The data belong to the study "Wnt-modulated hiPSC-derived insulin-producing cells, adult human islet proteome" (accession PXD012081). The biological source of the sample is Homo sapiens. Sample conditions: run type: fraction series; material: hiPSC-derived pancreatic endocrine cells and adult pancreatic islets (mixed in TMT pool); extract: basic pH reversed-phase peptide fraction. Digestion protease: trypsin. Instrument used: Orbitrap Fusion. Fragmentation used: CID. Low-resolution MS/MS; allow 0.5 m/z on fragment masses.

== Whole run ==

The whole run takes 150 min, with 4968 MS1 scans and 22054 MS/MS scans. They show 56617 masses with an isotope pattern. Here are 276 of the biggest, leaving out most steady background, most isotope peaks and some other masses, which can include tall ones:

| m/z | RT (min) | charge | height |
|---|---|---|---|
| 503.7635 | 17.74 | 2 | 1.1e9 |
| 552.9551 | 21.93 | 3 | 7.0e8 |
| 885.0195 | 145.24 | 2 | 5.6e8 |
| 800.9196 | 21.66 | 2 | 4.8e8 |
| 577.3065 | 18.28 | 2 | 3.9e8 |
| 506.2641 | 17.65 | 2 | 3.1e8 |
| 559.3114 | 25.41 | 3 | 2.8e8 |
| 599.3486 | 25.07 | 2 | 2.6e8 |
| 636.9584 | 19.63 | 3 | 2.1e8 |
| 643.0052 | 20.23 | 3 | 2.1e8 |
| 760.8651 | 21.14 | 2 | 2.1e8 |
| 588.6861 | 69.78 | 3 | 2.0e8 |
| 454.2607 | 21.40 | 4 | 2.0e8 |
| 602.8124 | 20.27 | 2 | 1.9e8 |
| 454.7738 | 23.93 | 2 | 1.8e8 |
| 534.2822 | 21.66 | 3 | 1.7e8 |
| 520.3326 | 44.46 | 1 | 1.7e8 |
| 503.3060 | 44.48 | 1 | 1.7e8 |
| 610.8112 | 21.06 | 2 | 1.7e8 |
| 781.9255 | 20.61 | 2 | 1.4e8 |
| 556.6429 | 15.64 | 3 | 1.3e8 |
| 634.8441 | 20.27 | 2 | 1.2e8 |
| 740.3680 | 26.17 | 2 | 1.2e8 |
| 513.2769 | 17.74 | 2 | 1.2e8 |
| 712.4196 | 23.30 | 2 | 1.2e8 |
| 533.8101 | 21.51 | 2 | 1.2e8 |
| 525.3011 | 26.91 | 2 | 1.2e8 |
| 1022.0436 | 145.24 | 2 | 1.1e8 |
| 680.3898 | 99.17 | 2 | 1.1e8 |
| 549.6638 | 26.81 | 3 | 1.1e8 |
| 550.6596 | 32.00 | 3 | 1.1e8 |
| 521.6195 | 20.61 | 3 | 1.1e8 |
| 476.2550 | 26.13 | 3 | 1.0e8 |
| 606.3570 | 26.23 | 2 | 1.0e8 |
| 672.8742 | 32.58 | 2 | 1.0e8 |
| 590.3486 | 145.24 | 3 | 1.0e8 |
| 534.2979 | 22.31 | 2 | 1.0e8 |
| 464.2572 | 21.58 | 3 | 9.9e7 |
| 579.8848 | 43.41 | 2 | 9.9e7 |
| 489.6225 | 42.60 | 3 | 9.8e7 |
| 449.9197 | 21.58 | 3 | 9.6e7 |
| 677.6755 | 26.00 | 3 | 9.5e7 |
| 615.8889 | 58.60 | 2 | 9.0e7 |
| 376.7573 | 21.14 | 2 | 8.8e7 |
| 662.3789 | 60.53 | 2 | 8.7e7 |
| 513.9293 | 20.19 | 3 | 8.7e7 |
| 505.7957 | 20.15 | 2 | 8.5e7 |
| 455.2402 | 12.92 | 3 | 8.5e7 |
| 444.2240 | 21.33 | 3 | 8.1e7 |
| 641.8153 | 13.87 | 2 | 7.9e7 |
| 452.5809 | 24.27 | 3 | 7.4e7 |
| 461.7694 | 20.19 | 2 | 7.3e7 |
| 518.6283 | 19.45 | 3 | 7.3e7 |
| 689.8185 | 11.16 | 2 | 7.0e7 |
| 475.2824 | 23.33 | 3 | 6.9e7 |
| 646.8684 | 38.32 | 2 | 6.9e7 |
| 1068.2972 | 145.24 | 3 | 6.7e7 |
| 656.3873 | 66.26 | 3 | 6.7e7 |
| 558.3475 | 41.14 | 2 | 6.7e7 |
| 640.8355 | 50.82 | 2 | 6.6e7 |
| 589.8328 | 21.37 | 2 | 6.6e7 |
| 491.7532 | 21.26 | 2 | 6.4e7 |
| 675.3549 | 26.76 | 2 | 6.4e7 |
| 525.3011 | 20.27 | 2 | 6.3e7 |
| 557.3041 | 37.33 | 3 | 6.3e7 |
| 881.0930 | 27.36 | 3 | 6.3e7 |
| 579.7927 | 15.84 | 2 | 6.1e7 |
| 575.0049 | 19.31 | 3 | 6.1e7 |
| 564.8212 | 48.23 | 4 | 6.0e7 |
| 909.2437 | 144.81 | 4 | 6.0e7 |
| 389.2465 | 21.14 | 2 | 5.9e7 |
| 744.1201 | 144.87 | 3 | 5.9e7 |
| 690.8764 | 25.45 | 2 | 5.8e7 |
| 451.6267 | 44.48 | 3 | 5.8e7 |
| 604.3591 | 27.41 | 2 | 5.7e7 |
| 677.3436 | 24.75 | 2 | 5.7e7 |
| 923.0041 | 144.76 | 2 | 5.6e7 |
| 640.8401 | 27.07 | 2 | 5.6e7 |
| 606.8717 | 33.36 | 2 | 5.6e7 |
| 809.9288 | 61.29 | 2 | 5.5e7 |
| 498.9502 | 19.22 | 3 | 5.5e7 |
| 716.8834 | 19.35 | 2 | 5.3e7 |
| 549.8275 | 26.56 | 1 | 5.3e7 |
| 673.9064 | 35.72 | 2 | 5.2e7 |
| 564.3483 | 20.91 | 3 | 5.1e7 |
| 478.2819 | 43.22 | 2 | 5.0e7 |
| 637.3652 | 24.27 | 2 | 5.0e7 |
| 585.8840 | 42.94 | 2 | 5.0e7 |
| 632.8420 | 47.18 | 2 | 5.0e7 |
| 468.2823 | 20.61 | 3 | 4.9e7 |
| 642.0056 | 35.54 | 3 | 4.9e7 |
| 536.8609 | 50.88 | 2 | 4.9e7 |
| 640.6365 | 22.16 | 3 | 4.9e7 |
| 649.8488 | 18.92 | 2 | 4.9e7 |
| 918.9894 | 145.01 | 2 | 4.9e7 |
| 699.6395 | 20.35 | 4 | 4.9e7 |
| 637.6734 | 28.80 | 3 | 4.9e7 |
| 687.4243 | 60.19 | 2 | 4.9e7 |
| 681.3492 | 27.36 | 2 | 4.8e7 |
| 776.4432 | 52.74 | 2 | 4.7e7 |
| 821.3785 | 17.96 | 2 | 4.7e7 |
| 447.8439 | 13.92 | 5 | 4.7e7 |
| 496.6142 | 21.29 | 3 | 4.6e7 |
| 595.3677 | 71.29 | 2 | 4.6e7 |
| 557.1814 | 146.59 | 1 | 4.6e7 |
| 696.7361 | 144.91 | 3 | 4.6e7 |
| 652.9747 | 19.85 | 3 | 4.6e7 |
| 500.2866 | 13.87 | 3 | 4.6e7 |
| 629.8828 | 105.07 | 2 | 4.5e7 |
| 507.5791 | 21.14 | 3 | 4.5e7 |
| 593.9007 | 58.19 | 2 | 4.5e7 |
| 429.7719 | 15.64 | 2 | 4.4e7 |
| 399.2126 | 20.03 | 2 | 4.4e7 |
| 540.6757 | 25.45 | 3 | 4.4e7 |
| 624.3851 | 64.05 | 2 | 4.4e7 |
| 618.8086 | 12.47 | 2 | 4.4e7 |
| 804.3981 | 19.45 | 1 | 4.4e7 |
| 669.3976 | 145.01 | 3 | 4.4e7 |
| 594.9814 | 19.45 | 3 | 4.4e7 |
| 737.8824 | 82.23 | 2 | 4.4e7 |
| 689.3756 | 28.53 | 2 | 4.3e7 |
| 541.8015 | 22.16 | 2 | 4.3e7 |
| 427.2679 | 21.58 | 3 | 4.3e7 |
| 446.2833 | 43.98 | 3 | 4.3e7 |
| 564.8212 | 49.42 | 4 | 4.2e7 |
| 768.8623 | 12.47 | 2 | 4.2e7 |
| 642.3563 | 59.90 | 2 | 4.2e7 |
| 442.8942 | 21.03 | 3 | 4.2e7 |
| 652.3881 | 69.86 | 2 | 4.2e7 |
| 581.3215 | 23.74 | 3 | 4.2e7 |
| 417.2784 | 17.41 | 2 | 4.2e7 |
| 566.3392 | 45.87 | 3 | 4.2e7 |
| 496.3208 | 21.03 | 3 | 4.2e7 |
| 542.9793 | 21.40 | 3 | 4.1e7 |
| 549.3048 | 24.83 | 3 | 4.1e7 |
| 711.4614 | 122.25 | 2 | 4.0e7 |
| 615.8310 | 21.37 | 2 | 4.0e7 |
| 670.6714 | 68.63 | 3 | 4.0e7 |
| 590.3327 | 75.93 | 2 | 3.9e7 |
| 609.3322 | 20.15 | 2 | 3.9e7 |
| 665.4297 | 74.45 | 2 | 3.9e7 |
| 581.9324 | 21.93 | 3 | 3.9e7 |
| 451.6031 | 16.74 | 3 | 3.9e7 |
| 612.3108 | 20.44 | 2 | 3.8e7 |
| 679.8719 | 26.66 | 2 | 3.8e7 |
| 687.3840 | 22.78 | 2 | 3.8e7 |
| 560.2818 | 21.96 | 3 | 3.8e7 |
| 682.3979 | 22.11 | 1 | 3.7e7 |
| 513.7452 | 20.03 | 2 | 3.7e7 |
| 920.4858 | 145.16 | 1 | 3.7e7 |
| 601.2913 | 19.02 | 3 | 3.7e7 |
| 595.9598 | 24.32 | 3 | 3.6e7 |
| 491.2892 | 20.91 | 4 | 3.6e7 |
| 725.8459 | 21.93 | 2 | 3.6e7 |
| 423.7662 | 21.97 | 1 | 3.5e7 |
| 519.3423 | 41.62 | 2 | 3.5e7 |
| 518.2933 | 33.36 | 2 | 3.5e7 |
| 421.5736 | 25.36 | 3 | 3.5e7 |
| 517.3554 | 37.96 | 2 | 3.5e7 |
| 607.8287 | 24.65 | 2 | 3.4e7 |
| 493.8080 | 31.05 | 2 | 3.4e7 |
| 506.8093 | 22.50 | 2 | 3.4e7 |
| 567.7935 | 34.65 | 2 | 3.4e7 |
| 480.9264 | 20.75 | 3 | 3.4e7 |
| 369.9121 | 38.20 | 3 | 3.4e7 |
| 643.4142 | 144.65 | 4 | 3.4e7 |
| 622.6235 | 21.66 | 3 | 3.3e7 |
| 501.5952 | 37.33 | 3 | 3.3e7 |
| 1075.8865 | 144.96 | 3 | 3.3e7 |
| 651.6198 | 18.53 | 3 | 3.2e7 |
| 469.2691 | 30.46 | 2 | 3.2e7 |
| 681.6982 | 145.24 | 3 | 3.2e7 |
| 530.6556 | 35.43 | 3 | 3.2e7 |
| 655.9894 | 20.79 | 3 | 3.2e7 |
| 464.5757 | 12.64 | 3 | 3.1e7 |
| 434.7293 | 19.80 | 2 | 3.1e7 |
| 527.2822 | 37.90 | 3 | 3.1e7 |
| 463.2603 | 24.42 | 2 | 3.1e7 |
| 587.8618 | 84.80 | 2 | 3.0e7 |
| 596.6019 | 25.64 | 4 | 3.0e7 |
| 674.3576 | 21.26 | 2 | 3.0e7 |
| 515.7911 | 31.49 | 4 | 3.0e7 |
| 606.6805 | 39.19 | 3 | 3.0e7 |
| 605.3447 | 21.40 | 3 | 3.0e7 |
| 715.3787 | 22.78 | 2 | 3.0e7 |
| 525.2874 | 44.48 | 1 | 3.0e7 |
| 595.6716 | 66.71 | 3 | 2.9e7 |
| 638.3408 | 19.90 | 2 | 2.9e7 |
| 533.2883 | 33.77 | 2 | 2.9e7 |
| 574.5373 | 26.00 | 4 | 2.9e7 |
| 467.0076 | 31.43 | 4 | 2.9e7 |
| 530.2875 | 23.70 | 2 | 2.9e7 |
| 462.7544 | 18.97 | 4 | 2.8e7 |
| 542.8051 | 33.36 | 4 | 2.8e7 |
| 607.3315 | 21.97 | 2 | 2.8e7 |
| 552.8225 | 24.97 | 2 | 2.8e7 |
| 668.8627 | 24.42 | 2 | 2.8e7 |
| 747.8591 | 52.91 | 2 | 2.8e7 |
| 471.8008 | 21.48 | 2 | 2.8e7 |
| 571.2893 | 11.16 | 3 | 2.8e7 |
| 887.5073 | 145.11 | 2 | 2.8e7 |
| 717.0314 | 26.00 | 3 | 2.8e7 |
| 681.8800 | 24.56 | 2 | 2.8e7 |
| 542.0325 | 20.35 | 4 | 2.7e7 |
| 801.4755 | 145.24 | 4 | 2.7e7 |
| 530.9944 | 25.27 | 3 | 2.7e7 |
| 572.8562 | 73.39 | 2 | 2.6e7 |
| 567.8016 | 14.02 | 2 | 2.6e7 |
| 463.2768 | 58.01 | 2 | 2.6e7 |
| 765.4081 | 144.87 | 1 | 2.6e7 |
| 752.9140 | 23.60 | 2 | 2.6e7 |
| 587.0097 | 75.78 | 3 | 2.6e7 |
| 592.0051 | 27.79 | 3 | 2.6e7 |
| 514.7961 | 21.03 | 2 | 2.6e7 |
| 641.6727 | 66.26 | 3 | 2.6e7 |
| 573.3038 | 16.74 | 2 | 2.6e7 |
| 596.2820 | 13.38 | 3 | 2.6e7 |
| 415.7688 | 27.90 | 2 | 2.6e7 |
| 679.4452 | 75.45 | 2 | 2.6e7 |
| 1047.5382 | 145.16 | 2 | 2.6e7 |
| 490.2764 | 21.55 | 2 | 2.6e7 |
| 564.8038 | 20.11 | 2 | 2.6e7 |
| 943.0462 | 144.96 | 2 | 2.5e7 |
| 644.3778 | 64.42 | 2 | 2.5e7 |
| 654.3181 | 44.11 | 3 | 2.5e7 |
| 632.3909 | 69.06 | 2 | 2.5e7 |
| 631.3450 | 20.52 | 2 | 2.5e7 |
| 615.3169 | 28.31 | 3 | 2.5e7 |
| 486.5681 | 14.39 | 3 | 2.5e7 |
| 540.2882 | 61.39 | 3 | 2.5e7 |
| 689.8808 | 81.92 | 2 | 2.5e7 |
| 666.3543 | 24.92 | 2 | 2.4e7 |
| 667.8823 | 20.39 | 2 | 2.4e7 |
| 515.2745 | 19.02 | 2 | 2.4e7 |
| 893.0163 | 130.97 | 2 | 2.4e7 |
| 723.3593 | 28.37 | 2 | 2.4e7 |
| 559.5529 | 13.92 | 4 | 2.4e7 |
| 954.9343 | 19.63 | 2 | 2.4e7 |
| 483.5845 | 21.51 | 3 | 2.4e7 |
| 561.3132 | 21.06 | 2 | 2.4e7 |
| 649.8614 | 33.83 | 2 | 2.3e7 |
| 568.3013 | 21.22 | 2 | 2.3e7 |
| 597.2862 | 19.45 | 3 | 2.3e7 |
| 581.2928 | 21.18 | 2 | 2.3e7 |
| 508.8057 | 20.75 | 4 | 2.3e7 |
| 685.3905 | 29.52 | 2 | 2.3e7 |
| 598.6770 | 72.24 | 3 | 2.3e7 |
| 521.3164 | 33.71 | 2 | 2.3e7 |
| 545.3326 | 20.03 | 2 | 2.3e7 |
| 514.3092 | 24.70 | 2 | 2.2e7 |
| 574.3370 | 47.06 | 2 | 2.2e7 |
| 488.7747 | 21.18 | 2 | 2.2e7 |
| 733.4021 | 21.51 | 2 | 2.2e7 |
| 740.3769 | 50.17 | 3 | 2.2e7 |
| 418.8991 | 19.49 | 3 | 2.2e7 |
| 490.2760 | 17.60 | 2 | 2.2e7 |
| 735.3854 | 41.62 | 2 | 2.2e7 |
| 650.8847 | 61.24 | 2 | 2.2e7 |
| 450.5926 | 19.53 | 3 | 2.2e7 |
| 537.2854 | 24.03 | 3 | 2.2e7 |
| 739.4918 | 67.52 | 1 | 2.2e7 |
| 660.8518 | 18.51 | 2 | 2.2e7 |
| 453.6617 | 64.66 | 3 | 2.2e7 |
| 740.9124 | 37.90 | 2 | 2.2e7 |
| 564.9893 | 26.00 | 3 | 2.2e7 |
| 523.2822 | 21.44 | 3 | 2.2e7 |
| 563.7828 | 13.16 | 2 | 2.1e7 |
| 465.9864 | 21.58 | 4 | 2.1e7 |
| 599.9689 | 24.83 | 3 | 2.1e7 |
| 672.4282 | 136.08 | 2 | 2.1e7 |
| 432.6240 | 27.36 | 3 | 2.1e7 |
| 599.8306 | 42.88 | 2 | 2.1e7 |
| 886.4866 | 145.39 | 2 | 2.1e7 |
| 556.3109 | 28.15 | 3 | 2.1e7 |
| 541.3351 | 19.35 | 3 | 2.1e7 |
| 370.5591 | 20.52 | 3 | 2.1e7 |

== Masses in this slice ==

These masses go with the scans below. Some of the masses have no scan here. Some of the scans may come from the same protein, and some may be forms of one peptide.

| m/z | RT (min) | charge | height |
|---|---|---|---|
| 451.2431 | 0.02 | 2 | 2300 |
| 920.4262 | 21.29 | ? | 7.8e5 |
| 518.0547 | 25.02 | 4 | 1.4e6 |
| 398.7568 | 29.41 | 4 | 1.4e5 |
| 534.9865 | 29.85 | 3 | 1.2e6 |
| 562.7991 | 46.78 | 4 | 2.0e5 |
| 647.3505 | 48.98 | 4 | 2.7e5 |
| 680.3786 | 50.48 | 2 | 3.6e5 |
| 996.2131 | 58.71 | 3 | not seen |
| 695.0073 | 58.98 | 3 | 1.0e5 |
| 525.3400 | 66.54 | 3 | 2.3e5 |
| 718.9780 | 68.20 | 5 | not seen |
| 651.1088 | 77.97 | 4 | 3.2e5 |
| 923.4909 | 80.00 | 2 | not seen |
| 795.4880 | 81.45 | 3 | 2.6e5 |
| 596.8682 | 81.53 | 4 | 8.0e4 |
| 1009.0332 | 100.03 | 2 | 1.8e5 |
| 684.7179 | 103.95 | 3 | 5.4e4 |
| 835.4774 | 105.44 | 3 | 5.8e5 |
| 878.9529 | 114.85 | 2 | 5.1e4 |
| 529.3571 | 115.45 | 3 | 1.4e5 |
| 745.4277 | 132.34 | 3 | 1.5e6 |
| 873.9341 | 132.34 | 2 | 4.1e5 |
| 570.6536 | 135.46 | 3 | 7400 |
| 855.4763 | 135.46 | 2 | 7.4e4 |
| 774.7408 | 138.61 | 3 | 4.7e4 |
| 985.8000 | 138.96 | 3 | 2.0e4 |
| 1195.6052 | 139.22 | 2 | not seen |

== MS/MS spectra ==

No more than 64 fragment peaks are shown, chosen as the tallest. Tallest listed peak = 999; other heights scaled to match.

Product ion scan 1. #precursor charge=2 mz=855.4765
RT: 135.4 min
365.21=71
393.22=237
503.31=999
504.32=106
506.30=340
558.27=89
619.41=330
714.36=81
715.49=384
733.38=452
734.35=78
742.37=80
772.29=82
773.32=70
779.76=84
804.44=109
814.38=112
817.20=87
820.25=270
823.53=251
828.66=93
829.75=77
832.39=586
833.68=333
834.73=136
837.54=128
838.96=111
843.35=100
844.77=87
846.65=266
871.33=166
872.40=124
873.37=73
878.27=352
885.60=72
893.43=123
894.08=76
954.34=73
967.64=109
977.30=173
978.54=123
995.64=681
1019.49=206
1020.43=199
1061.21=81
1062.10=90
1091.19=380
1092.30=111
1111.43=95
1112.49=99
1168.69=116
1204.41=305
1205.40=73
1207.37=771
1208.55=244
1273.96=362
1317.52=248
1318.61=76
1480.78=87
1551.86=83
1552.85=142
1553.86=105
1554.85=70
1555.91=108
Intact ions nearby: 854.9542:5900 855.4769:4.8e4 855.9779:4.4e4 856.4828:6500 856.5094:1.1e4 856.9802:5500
Rank 1: (tmt)-YLLNVYPDGLTGR [confident]
Source protein: TBC1 domain family member 25 (TBC1D25, Q3MII6)
Identified fragments:
mz,ion
503.31,y5
878.27,y8
977.30,y9
1091.19,y10
1204.41,y11
1317.52,y12
393.22,b1
506.30,b2
619.41,b3
733.38,b4
832.39,b5
995.64,b6
1207.37,b8
814.38,b5-H2O
365.21,a1
804.44,a5
715.49,y7 or b4-H2O
846.65,parent-H2O^2
504.32,y5 iso1
734.35,b4 iso1
1092.30,y10 iso1
1205.40,y11 iso1
1208.55,b8 iso1
1318.61,y12 iso1

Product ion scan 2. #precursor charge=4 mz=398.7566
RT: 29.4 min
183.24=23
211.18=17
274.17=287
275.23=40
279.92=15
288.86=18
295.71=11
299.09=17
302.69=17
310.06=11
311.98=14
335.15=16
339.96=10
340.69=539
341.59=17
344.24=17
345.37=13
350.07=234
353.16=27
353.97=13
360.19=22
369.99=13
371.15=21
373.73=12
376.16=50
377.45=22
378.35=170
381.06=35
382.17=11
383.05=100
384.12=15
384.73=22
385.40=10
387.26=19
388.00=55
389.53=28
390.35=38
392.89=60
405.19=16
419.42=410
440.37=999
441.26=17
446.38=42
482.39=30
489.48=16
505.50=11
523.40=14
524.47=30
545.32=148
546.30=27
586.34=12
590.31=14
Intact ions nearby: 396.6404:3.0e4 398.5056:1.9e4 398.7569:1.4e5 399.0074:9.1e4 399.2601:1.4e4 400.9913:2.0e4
Rank 1: (tmt)-IK(tmt)HPIVGDVR [probable]
Source protein: 5-phosphohydroxy-L-lysine phospho-lyase (PHYKPL, Q8IUZ5)
Identified fragments:
mz,ion
274.17,y2
446.38,y4
545.32,y5
378.35,y7^2
419.42,b3^2
524.47,b5^2
350.07,b5^3
383.05,b6^3
440.37,b8^3
546.30,y5 iso1

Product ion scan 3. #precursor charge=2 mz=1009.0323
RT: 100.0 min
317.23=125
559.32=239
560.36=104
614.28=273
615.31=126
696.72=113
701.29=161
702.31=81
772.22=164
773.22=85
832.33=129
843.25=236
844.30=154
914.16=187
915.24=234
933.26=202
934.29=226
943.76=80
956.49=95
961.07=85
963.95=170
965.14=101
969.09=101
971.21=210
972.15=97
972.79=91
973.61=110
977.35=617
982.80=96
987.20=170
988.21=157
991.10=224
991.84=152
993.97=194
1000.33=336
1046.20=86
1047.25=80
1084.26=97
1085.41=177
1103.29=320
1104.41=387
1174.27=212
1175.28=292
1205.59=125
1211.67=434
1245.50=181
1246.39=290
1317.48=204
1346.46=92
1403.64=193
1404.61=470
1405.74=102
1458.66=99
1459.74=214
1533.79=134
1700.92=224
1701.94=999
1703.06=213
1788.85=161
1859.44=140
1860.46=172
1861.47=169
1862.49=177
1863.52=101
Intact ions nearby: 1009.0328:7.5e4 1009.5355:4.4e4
Rank 1: (tmt)-SPAESAAAGLTC(cam)LPSVTR [confident]
Source protein: Vesicle transport protein SFT2C (SFT2D3, Q587I9)
Identified fragments:
mz,ion
559.32,y5
832.33,y7
933.26,y8
1046.20,y9
1103.29,y10
1174.27,y11
1245.50,y12
1403.64,y14
1700.92,y17
317.23,b1
614.28,b4
701.29,b5
772.22,b6
843.25,b7
914.16,b8
971.21,b9
1084.26,b10
1458.66,b13
915.24,y8-H2O
1085.41,y10-H2O
1317.48,a12
1000.33,parent-H2O^2
560.36,y5 iso1
615.31,b4 iso1
702.31,b5 iso1
773.22,b6 iso1
844.30,b7 iso1
972.15,b9 iso1

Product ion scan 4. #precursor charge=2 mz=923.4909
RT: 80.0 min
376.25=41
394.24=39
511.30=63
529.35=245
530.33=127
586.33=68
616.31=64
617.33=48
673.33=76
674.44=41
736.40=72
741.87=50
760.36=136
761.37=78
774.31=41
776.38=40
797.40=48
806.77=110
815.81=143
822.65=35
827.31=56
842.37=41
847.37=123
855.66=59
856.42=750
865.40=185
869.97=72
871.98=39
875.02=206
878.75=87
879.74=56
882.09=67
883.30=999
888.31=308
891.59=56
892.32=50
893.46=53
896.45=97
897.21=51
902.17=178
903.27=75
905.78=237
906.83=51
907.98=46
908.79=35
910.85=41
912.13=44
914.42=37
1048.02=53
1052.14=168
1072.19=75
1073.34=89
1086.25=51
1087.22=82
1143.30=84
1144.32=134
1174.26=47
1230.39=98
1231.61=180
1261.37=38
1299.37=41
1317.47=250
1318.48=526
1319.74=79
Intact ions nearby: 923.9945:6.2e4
Rank 1: (tmt)-VGSLSSPSQASSPGGTVV [probable]
Source protein: Isoform 2 of WD repeat-containing protein 20 (WDR20, Q8TBZ3-2)
Identified fragments:
mz,ion
529.35,y6
616.31,y7
774.31,y9
902.17,y10
1086.25,y12
586.33,b4
673.33,b5
760.36,b6
1072.19,b9
1143.30,b10
1230.39,b11
1317.47,b12
1299.37,b12-H2O
914.42,parent-H2O^2
674.44,b5 iso1
761.37,b6 iso1
903.27,y10 iso1

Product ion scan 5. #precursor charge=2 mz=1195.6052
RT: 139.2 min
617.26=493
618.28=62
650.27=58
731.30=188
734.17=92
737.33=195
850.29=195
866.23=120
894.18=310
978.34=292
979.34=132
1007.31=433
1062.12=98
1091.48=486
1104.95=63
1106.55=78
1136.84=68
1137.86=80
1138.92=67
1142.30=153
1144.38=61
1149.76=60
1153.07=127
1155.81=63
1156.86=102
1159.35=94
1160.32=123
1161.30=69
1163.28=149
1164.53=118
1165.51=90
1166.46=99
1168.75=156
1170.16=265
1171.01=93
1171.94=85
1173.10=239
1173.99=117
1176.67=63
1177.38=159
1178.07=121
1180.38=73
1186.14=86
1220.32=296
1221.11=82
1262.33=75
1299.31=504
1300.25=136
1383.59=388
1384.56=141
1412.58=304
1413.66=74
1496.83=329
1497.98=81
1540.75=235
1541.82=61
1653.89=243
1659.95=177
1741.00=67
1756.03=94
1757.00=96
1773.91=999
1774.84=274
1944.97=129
Rank 1: (tmt)-TNGDNYLYEIQLSSITSSR [confident]
Source protein: Cation-independent mannose-6-phosphate receptor (IGF2R, P11717)
Identified fragments:
mz,ion
650.27,y6
737.33,y7
850.29,y8
978.34,y9
1091.48,y10
1220.32,y11
1383.59,y12
1496.83,y13
1659.95,y14
1773.91,y15
617.26,b4
731.30,b5
894.18,b6
1007.31,b7
1299.31,b9
1412.58,b10
1540.75,b11
1653.89,b12
1741.00,b13
866.23,a6
618.28,b4 iso1
1300.25,b9 iso1
1384.56,y12 iso1
1413.66,b10 iso1
1497.98,y13 iso1
1541.82,b11 iso1
1774.84,y15 iso1

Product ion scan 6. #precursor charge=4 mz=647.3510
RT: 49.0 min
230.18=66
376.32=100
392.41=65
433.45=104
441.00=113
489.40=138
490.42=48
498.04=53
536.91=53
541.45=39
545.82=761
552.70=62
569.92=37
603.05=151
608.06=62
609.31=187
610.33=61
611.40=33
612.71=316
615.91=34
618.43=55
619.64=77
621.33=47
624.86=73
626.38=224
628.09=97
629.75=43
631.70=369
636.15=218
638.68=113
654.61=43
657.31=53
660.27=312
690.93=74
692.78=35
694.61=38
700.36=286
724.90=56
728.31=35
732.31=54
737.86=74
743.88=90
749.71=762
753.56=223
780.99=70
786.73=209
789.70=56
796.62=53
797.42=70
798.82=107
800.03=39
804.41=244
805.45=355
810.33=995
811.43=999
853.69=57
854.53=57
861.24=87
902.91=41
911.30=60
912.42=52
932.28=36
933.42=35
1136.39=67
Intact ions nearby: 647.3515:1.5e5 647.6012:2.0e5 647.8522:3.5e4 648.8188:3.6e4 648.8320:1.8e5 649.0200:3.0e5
Rank 1: (tmt)-TYDRDNSGMIDK(tmt)NELK(tmt) [confident]
Source protein: Programmed cell death protein 6 (PDCD6, O75340)
Identified fragments:
mz,ion
376.32,y1
489.40,y2
618.43,y3
545.82,y5^2
603.05,y6^2
724.90,y8^2
753.56,y9^2
660.27,y13^3
609.31,b3
441.00,b5^2
541.45,b7^2
749.71,b11^2
700.36,b14^3
626.38,b9-H2O^2
490.42,y2 iso1
610.33,b3 iso1

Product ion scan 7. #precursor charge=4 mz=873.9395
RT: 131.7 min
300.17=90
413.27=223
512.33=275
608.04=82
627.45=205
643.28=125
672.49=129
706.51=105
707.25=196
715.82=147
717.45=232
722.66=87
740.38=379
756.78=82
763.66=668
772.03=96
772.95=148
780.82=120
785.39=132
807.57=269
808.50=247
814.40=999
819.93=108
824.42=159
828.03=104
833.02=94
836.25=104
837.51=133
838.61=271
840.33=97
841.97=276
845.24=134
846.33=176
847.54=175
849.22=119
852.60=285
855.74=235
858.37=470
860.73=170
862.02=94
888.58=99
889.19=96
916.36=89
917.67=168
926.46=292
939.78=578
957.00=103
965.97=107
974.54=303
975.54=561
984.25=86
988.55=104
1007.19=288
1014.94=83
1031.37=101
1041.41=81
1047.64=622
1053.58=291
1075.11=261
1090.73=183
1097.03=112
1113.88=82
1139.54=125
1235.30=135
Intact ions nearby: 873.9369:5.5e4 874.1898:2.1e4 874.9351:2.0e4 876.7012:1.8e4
Rank 1: (tmt)-IDTPPAC(cam)TEESIATPSEIK(tmt)TENDTVESV via the M+1 peak [probable]
Source protein: Pre-mRNA cleavage complex 2 protein Pcf11 (PCF11, O94913)
Identified fragments:
mz,ion
889.19,y14^2
939.78,y15^2
1075.11,y18^2
1139.54,y19^2
824.42,b6
858.37,b14^2
1014.94,b17^2

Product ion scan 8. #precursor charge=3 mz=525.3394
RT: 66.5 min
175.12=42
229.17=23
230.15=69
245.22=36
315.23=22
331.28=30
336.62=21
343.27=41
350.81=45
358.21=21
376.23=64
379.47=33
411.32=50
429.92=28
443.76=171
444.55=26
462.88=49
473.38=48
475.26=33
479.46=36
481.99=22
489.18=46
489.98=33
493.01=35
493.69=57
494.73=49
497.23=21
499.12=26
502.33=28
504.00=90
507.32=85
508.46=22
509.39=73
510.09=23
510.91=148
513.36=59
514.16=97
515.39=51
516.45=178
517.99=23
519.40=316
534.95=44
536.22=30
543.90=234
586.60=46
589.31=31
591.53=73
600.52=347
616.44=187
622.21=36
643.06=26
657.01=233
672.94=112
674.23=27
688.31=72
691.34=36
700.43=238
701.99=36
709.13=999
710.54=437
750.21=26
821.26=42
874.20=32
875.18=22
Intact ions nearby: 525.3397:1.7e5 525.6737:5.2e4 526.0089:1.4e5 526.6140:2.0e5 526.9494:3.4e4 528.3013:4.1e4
Rank 1: (tmt)-IK(tmt)GEVTLLSR [confident]
Source protein: eIF-2-alpha kinase GCN2 (EIF2AK4, Q9P2K8)
Identified fragments:
mz,ion
175.12,y1
589.31,y5
688.31,y6
616.44,y9^2
343.27,b1
443.76,b4^2
543.90,b6^2
600.52,b7^2
657.01,b8^2
315.23,a1
700.43,b2 or b9^2
519.40,parent-H2O^3

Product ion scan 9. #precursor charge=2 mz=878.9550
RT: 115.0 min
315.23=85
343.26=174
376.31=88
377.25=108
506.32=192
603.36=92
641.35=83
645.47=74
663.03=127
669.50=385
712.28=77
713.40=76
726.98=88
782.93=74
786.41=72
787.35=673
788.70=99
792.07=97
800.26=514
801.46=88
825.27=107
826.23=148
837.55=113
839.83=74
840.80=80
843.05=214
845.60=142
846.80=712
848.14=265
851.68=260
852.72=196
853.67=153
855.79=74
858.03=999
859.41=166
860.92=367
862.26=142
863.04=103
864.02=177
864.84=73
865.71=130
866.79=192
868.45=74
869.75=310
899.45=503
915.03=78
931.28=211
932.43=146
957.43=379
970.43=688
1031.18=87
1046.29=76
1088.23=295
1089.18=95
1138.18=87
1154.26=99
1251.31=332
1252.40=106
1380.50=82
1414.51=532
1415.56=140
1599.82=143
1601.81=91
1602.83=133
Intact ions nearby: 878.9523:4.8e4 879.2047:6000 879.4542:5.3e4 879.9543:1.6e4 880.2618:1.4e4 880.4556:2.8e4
Rank 1: (tmt)-IYYMVAPSPEAMR [confident]
Source protein: Pleckstrin homology-like domain family B member 2 (PHLDB2, Q86SQ0)
Identified fragments:
mz,ion
377.25,y3
603.36,y5
787.35,y7
858.03,y8
957.43,y9
1088.23,y10
1251.31,y11
1414.51,y12
343.26,b1
669.50,b3
800.26,b4
899.45,b5
970.43,b6
1380.50,b10
315.23,a1
641.35,a3
506.32,b2 or y4
869.75,parent-H2O^2
1089.18,y10 iso1
1252.40,y11 iso1
1415.56,y12 iso1

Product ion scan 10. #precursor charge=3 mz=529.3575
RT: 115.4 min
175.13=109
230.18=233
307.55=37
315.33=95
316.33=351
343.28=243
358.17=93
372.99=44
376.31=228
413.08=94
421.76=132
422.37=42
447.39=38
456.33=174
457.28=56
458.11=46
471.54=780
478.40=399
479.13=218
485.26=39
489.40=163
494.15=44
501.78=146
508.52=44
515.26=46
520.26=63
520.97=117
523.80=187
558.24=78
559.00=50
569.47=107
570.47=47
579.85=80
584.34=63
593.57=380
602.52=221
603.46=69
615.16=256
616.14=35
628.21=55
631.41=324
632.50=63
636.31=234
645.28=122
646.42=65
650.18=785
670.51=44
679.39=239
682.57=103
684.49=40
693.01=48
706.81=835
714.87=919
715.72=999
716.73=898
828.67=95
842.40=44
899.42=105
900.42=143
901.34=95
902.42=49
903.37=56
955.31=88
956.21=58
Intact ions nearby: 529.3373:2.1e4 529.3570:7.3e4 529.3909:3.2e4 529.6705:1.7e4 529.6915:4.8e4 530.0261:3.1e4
Rank 1: (tmt)-QIIK(tmt)PFILR [confident]
Source protein: SWI/SNF-related matrix-associated actin-dependent regulator of chromatin subfamily A containing DEAD/H box 1 (SMARCAD1, Q9H4L7)
Identified fragments:
mz,ion
175.13,y1
645.28,y5
501.78,y6^2
615.16,y8^2
358.17,b1
471.54,b4^2
593.57,b6^2
650.18,b7^2
706.81,b8^2
646.42,y5 iso1

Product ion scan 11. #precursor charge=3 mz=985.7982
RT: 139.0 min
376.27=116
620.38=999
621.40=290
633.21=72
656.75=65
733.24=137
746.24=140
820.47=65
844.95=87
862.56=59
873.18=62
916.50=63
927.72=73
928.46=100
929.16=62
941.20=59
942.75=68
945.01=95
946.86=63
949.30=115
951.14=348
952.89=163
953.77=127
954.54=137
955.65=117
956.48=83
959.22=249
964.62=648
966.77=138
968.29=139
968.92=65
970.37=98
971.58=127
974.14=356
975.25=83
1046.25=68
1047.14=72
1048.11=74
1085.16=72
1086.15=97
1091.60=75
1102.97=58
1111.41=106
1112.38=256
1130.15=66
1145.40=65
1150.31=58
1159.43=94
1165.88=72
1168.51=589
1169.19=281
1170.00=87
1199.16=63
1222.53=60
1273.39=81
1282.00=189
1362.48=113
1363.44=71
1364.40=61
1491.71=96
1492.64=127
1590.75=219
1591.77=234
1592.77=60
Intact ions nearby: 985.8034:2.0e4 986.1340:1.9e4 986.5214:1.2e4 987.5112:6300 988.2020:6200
Rank 1: (tmt)-YGVYEDENYEVGSDDEEIPFK(tmt) [confident]
Source protein: E3 ubiquitin-protein ligase RNF113A (RNF113A, O15541)
Identified fragments:
mz,ion
376.27,y1
620.38,y3
862.56,y5
733.24,y11^2
1362.48,b9
1491.71,b10
746.24,b10^2
1590.75,b11
1112.38,b17^2
1168.51,b18^2
916.50,b14-H2O^2
974.14,b15-H2O^2
1102.97,b17-H2O^2
1159.43,b18-H2O^2
928.46,a6
1282.00,y20^2 or b20-H2O^2
621.40,y3 iso1
1363.44,b9 iso1
1591.77,b11 iso1

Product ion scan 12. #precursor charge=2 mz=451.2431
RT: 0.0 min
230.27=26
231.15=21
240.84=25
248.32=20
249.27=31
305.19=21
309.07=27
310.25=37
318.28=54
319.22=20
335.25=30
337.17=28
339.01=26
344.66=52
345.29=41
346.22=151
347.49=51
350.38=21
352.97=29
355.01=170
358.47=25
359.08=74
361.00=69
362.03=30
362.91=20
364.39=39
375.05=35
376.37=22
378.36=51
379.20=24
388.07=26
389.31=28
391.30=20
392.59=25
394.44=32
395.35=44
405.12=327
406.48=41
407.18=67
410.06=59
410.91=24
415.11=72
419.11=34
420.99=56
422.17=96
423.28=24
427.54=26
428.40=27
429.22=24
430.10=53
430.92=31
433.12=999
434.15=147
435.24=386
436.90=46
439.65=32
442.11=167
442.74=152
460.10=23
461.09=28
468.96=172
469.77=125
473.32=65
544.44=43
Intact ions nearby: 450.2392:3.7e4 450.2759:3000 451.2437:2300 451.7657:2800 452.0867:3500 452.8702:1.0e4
Rank 1: no peptide assigned

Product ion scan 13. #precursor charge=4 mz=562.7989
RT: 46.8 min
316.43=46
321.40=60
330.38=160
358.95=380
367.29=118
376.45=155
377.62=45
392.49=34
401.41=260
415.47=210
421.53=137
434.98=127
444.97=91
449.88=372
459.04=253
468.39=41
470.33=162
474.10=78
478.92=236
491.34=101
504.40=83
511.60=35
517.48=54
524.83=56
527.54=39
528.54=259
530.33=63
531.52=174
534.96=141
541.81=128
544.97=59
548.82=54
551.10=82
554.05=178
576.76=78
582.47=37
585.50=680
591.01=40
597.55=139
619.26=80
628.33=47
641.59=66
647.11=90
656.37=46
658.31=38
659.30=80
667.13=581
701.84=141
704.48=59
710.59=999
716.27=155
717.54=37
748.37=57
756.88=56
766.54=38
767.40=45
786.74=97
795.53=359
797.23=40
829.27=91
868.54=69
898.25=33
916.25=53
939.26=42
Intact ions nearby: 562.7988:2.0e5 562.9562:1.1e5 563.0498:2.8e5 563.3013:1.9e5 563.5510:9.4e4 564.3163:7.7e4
Rank 1: (tmt)-HYEGLSYNVDSLHQK(tmt) [confident]
Source protein: Disintegrin and metalloproteinase domain-containing protein 10 (ADAM10, O14672)
Identified fragments:
mz,ion
376.45,y1
504.40,y2
641.59,y3
421.53,y5^2
478.92,y6^2
528.54,y7^2
585.50,y8^2
667.13,y9^2
710.59,y10^2
795.53,y12^2
367.29,b1
530.33,b2
659.30,b3
330.38,b3^2
716.27,b4
358.95,b4^2
415.47,b5^2
459.04,b6^2
597.55,b8^2
647.11,b9^2
704.48,b10^2
531.52,b7-H2O^2
377.62,y1 iso1

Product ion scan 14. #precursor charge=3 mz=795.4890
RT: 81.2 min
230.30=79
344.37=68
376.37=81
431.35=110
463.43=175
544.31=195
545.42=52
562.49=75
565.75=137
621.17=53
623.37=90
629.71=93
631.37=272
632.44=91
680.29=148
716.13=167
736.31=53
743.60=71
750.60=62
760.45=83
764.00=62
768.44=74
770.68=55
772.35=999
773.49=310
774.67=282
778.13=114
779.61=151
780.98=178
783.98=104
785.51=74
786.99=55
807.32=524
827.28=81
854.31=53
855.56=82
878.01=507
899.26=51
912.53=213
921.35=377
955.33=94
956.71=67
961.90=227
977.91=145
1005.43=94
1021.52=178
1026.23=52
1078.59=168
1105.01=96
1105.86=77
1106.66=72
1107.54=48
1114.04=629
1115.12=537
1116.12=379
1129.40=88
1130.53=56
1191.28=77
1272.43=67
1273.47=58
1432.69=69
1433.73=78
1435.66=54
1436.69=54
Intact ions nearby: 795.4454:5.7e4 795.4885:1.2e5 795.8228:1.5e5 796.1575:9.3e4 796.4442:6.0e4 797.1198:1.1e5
Rank 1: (tmt)-NSLSPVQATQK(tmt)PLVSK(tmt) [confident]
Source protein: Ladinin-1 (LAD1, O00515)
Identified fragments:
mz,ion
376.37,y1
463.43,y2
562.49,y3
772.35,y5
565.75,y6^2
629.71,y7^2
680.29,y8^2
779.61,y10^2
878.01,y12^2
921.35,y13^2
977.91,y14^2
1021.52,y15^2
344.37,b1
431.35,b2
544.31,b3
631.37,b4
827.28,b6
955.33,b7
807.32,b11^2
855.56,b12^2
961.90,b14^2
1005.43,b15^2
770.68,y10-H2O^2
632.44,b4 iso1
773.49,y5 iso1

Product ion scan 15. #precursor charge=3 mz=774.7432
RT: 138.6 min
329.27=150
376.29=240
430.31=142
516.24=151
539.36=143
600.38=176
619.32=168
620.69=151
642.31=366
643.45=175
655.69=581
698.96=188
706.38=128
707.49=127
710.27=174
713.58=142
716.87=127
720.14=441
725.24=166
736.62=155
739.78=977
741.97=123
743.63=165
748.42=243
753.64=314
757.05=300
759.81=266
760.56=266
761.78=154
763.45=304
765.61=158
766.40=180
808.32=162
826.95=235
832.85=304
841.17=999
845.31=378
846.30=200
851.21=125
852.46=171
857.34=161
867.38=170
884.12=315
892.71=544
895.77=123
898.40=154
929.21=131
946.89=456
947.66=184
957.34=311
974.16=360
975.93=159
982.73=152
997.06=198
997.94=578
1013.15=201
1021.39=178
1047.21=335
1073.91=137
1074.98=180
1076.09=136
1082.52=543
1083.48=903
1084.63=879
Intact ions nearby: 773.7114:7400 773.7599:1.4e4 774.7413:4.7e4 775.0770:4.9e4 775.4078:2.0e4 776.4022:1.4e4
Rank 1: unknown

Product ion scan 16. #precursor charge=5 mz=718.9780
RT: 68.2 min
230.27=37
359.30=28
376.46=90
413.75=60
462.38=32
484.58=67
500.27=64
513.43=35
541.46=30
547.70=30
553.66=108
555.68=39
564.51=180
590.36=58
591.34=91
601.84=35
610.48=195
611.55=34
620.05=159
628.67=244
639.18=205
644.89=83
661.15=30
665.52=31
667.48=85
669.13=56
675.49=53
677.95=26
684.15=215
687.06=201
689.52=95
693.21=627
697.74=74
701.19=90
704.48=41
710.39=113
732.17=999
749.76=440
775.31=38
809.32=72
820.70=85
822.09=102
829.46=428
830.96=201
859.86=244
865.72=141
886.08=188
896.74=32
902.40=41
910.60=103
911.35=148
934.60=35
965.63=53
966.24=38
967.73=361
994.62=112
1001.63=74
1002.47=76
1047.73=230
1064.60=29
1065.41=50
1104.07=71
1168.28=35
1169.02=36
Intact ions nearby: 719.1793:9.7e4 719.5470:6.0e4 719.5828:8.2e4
Rank 1: (tmt)-EC(cam)AVTEK(tmt)GEPTC(cam)LC(cam)IEQC(cam)K(tmt)PHK(tmt) [confident]
Source protein: Follistatin-related protein 1 (FSTL1, Q12841)
Identified fragments:
mz,ion
376.46,y1
513.43,y2
610.48,y3
967.73,y4
484.58,y4^2
564.51,y5^2
628.67,y6^2
693.21,y7^2
749.76,y8^2
829.46,y9^2
966.24,y11^2
1065.41,y13^2
590.36,b3
689.52,b4
639.18,b7^2
667.48,b8^2
732.17,b9^2
830.96,b11^2
911.35,b12^2
1047.73,b14^2
1104.07,b15^2
994.62,b19^3
822.09,b11-H2O^2
611.55,y3 iso1

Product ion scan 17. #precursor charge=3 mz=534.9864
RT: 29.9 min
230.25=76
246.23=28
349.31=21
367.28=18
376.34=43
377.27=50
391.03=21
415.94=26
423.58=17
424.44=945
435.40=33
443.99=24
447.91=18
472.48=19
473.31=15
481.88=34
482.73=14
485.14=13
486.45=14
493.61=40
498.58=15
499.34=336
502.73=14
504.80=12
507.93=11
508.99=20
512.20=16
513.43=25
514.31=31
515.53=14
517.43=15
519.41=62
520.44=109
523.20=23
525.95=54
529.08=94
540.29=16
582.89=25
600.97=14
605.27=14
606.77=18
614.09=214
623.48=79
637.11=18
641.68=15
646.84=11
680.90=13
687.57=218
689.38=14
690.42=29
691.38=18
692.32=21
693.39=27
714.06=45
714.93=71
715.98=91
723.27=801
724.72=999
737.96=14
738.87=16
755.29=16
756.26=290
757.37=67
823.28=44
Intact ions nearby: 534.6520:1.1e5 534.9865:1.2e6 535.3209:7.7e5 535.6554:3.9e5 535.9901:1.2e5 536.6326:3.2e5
Rank 1: (tmt)-FYTDNK(tmt)K(tmt) [confident]
Source protein: Ribosome biogenesis protein WDR12 (WDR12, Q9GZL7)
Identified fragments:
mz,ion
376.34,y1
424.44,y3^2
481.88,y4^2
614.09,y6^2
377.27,b1
756.26,b4
349.31,a1
529.08,parent-H2O^3
757.37,b4 iso1

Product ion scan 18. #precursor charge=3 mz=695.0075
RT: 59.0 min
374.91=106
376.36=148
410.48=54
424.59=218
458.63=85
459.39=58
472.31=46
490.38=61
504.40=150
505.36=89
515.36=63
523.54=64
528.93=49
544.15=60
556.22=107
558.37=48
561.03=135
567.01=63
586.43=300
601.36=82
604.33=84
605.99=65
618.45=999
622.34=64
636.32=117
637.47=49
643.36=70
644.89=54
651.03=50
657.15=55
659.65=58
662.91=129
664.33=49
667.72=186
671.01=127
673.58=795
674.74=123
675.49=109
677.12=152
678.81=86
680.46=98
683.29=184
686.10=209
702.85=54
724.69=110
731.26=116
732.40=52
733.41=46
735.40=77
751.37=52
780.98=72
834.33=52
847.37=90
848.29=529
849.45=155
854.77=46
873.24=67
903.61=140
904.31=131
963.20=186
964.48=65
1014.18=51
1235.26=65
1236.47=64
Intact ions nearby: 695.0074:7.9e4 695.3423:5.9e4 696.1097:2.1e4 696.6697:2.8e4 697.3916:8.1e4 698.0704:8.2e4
Rank 1: (tmt)-AYHM(ox)VC(cam)LDPDMEK(tmt) [confident]
Source protein: Chromodomain-helicase-DNA-binding protein 4 (CHD4, Q14839)
Identified fragments:
mz,ion
636.32,y3
751.37,y4
848.29,y5
963.20,y6
601.36,b3
374.91,b4^2
847.37,b5
504.40,b6^2
561.03,b7^2
618.45,b8^2
724.69,b10^2
376.36,y1 or y4^2
424.59,y5^2 or b5^2
637.47,y3 iso1
849.45,y5 iso1

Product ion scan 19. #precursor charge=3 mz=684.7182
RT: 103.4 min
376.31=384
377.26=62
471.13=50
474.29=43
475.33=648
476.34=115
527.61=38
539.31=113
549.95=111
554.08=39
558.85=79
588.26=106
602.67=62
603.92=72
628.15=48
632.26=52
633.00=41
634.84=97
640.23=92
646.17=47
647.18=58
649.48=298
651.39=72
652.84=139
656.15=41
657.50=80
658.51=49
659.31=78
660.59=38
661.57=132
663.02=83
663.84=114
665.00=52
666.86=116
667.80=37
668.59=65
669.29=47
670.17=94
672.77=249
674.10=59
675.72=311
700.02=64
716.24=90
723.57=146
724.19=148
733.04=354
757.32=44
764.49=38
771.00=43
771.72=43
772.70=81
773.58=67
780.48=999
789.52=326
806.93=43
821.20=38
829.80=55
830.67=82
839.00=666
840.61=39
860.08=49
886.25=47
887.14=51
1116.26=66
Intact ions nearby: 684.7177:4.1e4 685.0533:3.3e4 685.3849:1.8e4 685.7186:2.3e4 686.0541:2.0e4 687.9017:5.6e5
Rank 1: (tmt)-QIQGTETEFNSLVK(tmt) [confident]
Source protein: eIF-2-alpha kinase GCN2 (EIF2AK4, Q9P2K8)
Identified fragments:
mz,ion
376.31,y1
475.33,y2
789.52,y5
558.85,b8^2
733.04,b11^2
839.00,b13^2
657.50,y4-H2O
549.95,b8-H2O^2
780.48,b12-H2O^2
377.26,y1 iso1
476.34,y2 iso1

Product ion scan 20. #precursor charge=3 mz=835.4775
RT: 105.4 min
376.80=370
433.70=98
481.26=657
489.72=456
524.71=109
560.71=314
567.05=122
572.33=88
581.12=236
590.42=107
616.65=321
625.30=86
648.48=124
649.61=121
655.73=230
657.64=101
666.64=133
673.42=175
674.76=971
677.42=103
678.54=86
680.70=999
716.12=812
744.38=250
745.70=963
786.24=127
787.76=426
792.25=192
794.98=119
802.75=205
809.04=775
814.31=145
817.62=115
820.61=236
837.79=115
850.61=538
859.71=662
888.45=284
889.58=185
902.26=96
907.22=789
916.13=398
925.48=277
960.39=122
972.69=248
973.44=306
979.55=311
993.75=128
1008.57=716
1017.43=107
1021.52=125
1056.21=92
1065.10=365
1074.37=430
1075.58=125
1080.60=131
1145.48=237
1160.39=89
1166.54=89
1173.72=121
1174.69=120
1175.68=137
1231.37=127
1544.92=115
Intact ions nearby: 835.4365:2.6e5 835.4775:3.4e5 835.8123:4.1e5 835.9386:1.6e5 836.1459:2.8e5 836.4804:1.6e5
Rank 1: (tmt)-EK(tmt)EDSLAQAGETINALK(tmt) [confident]
Source protein: Mitotic spindle assembly checkpoint protein MAD1 (MAD1L1, Q9Y6D9)
Identified fragments:
mz,ion
560.71,y3
674.76,y4
787.76,y5
888.45,y6
1017.43,y7
1544.92,y13
481.26,b4^2
524.71,b5^2
581.12,b6^2
616.65,b7^2
680.70,b8^2
716.12,b9^2
744.38,b10^2
809.04,b11^2
859.71,b12^2
916.13,b13^2
973.44,b14^2
1008.57,b15^2
1065.10,b16^2
850.61,b12-H2O^2
907.22,b13-H2O^2
1056.21,b16-H2O^2
817.62,a3
889.58,y6 iso1

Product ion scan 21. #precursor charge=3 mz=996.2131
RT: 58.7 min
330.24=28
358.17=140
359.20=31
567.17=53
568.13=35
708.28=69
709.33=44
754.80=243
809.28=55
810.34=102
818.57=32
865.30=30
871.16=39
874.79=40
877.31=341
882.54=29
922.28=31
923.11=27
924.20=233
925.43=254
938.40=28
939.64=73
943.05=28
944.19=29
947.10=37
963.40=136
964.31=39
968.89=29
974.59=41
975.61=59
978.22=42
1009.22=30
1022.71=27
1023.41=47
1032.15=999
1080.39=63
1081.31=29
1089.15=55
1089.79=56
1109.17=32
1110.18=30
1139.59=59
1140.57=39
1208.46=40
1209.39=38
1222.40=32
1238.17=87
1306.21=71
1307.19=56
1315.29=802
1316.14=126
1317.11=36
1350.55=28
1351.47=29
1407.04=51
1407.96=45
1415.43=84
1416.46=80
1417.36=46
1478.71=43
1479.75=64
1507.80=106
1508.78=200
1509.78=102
Rank 1: (tmt)-QPGPVTN(deam)GQLQQPTTGAASGGYIK(tmt)R via the M+1 peak [likely]; or (tmt)-QPGPVTNGQ(deam)LQQPTTGAASGGYIK(tmt)R via the M+1 peak [unlikely]
Source protein: Synaptosomal-associated protein 23 (SNAP23, O00161)
Identified fragments (top candidate):
mz,ion
865.30,y5
1208.46,y10
1507.80,y13
754.80,y13^2
818.57,y14^2
882.54,y15^2
1089.15,y19^2
1139.59,y20^2
358.17,b1
708.28,b5
924.20,b7
1222.40,b10
1350.55,b11
1478.71,b12
963.40,b8-H2O
330.24,a1
359.20,b1 iso1
1209.39,y10 iso1
1351.47,b11 iso1

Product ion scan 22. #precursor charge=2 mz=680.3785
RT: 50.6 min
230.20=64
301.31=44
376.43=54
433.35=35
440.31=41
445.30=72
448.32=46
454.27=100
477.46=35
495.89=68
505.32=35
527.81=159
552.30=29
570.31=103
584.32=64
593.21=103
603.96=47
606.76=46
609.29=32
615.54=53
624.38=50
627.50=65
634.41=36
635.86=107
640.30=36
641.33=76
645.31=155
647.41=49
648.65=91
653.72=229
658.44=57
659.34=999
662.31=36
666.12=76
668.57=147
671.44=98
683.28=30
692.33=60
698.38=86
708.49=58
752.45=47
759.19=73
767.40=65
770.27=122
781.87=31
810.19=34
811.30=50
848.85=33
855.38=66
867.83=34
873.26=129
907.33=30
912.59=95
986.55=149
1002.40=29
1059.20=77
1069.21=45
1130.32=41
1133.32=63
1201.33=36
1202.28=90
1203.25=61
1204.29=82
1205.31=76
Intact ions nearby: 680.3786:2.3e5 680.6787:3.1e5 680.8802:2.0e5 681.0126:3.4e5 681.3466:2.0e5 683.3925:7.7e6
Rank 1: (tmt)-AFGYVC(cam)GK(tmt) [probable]
Source protein: Disabled homolog 1 (DAB1, O75553)
Identified fragments:
mz,ion
376.43,y1
433.35,y2
593.21,y3
692.33,y4
855.38,y5
912.59,y6
301.31,b1
448.32,b2
505.32,b3
668.57,b4
767.40,b5
671.44,parent-H2O^2

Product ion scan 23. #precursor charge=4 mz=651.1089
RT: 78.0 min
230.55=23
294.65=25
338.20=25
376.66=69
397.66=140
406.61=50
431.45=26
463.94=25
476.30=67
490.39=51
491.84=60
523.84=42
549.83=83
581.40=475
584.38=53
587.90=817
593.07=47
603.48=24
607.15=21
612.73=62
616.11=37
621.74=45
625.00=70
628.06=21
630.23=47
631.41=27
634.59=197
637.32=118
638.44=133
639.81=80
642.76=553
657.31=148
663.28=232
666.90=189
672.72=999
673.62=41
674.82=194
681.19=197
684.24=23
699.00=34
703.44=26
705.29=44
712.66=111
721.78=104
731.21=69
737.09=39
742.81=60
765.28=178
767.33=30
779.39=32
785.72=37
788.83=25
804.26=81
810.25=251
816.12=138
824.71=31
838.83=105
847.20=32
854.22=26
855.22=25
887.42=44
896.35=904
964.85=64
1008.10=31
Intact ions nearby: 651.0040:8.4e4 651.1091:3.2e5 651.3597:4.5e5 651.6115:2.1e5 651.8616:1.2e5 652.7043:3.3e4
Rank 1: (tmt)-ELSK(tmt)EDLSPAFDHSPNK(tmt) [confident]
Source protein: Tyrosine-protein phosphatase non-receptor type 2 (PTPN2, P17706)
Identified fragments:
mz,ion
490.39,y2
721.78,y11^2
637.32,b7^2
681.19,b8^2
765.28,b10^2
838.83,b11^2
896.35,b12^2
1008.10,b14^2
672.72,b14^3
657.31,y4-NH3
712.66,y11-H2O^2

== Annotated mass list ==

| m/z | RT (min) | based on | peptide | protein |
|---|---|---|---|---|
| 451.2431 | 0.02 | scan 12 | unlabelled | - |
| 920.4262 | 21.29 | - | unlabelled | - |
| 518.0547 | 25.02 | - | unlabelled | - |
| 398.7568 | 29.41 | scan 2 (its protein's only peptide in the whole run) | (tmt)-IK(tmt)HPIVGDVR | PHYKPL (rests on one peptide) |
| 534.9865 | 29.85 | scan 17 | (tmt)-FYTDNK(tmt)K(tmt) | WDR12 |
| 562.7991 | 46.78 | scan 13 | (tmt)-HYEGLSYNVDSLHQK(tmt) | ADAM10 |
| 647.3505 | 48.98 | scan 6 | (tmt)-TYDRDNSGMIDK(tmt)NELK(tmt) | PDCD6 |
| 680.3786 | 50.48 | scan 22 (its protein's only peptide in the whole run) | (tmt)-AFGYVC(cam)GK(tmt) | DAB1 (rests on one peptide) |
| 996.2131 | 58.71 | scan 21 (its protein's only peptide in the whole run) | (tmt)-QPGPVTN(deam)GQLQQPTTGAASGGYIK(tmt)R via the M+1 peak (uncertain) | SNAP23 (rests on one peptide) |
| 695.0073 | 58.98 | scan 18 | (tmt)-AYHM(ox)VC(cam)LDPDMEK(tmt) | CHD4 |
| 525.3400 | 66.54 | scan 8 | (tmt)-IK(tmt)GEVTLLSR | EIF2AK4 |
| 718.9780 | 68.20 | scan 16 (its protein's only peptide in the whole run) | (tmt)-EC(cam)AVTEK(tmt)GEPTC(cam)LC(cam)IEQC(cam)K(tmt)PHK(tmt) | FSTL1 (rests on one peptide) |
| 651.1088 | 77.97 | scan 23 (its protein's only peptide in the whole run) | (tmt)-ELSK(tmt)EDLSPAFDHSPNK(tmt) | PTPN2 (rests on one peptide) |
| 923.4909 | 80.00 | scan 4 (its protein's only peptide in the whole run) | (tmt)-VGSLSSPSQASSPGGTVV | WDR20 (rests on one peptide) |
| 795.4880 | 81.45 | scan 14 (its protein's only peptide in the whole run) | (tmt)-NSLSPVQATQK(tmt)PLVSK(tmt) | LAD1 (rests on one peptide) |
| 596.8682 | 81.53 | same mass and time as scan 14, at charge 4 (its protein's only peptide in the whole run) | (tmt)-NSLSPVQATQK(tmt)PLVSK(tmt) | LAD1 (rests on one peptide) |
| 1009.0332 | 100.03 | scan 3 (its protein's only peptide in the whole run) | (tmt)-SPAESAAAGLTC(cam)LPSVTR | SFT2D3 (rests on one peptide) |
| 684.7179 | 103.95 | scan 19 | (tmt)-QIQGTETEFNSLVK(tmt) | EIF2AK4 |
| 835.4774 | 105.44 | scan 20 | (tmt)-EK(tmt)EDSLAQAGETINALK(tmt) | MAD1L1 |
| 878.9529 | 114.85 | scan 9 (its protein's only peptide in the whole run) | (tmt)-IYYMVAPSPEAMR | PHLDB2 (rests on one peptide) |
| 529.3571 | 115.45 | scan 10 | (tmt)-QIIK(tmt)PFILR | SMARCAD1 |
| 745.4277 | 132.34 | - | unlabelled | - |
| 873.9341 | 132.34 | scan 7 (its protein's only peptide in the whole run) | (tmt)-IDTPPAC(cam)TEESIATPSEIK(tmt)TENDTVESV via the M+1 peak | PCF11 (rests on one peptide) |
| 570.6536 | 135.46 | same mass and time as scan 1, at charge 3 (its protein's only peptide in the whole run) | (tmt)-YLLNVYPDGLTGR | TBC1D25 (rests on one peptide) |
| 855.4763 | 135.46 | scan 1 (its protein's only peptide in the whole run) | (tmt)-YLLNVYPDGLTGR | TBC1D25 (rests on one peptide) |
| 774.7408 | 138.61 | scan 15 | unlabelled | - |
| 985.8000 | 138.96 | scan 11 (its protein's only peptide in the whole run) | (tmt)-YGVYEDENYEVGSDDEEIPFK(tmt) | RNF113A (rests on one peptide) |
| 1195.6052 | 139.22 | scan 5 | (tmt)-TNGDNYLYEIQLSSITSSR | IGF2R |

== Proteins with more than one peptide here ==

- Scans 8 and 19: 2 peptides of eIF-2-alpha kinase GCN2 (EIF2AK4, Q9P2K8). These scans cover residues 339-352 and 633-642 of its 1649 residues.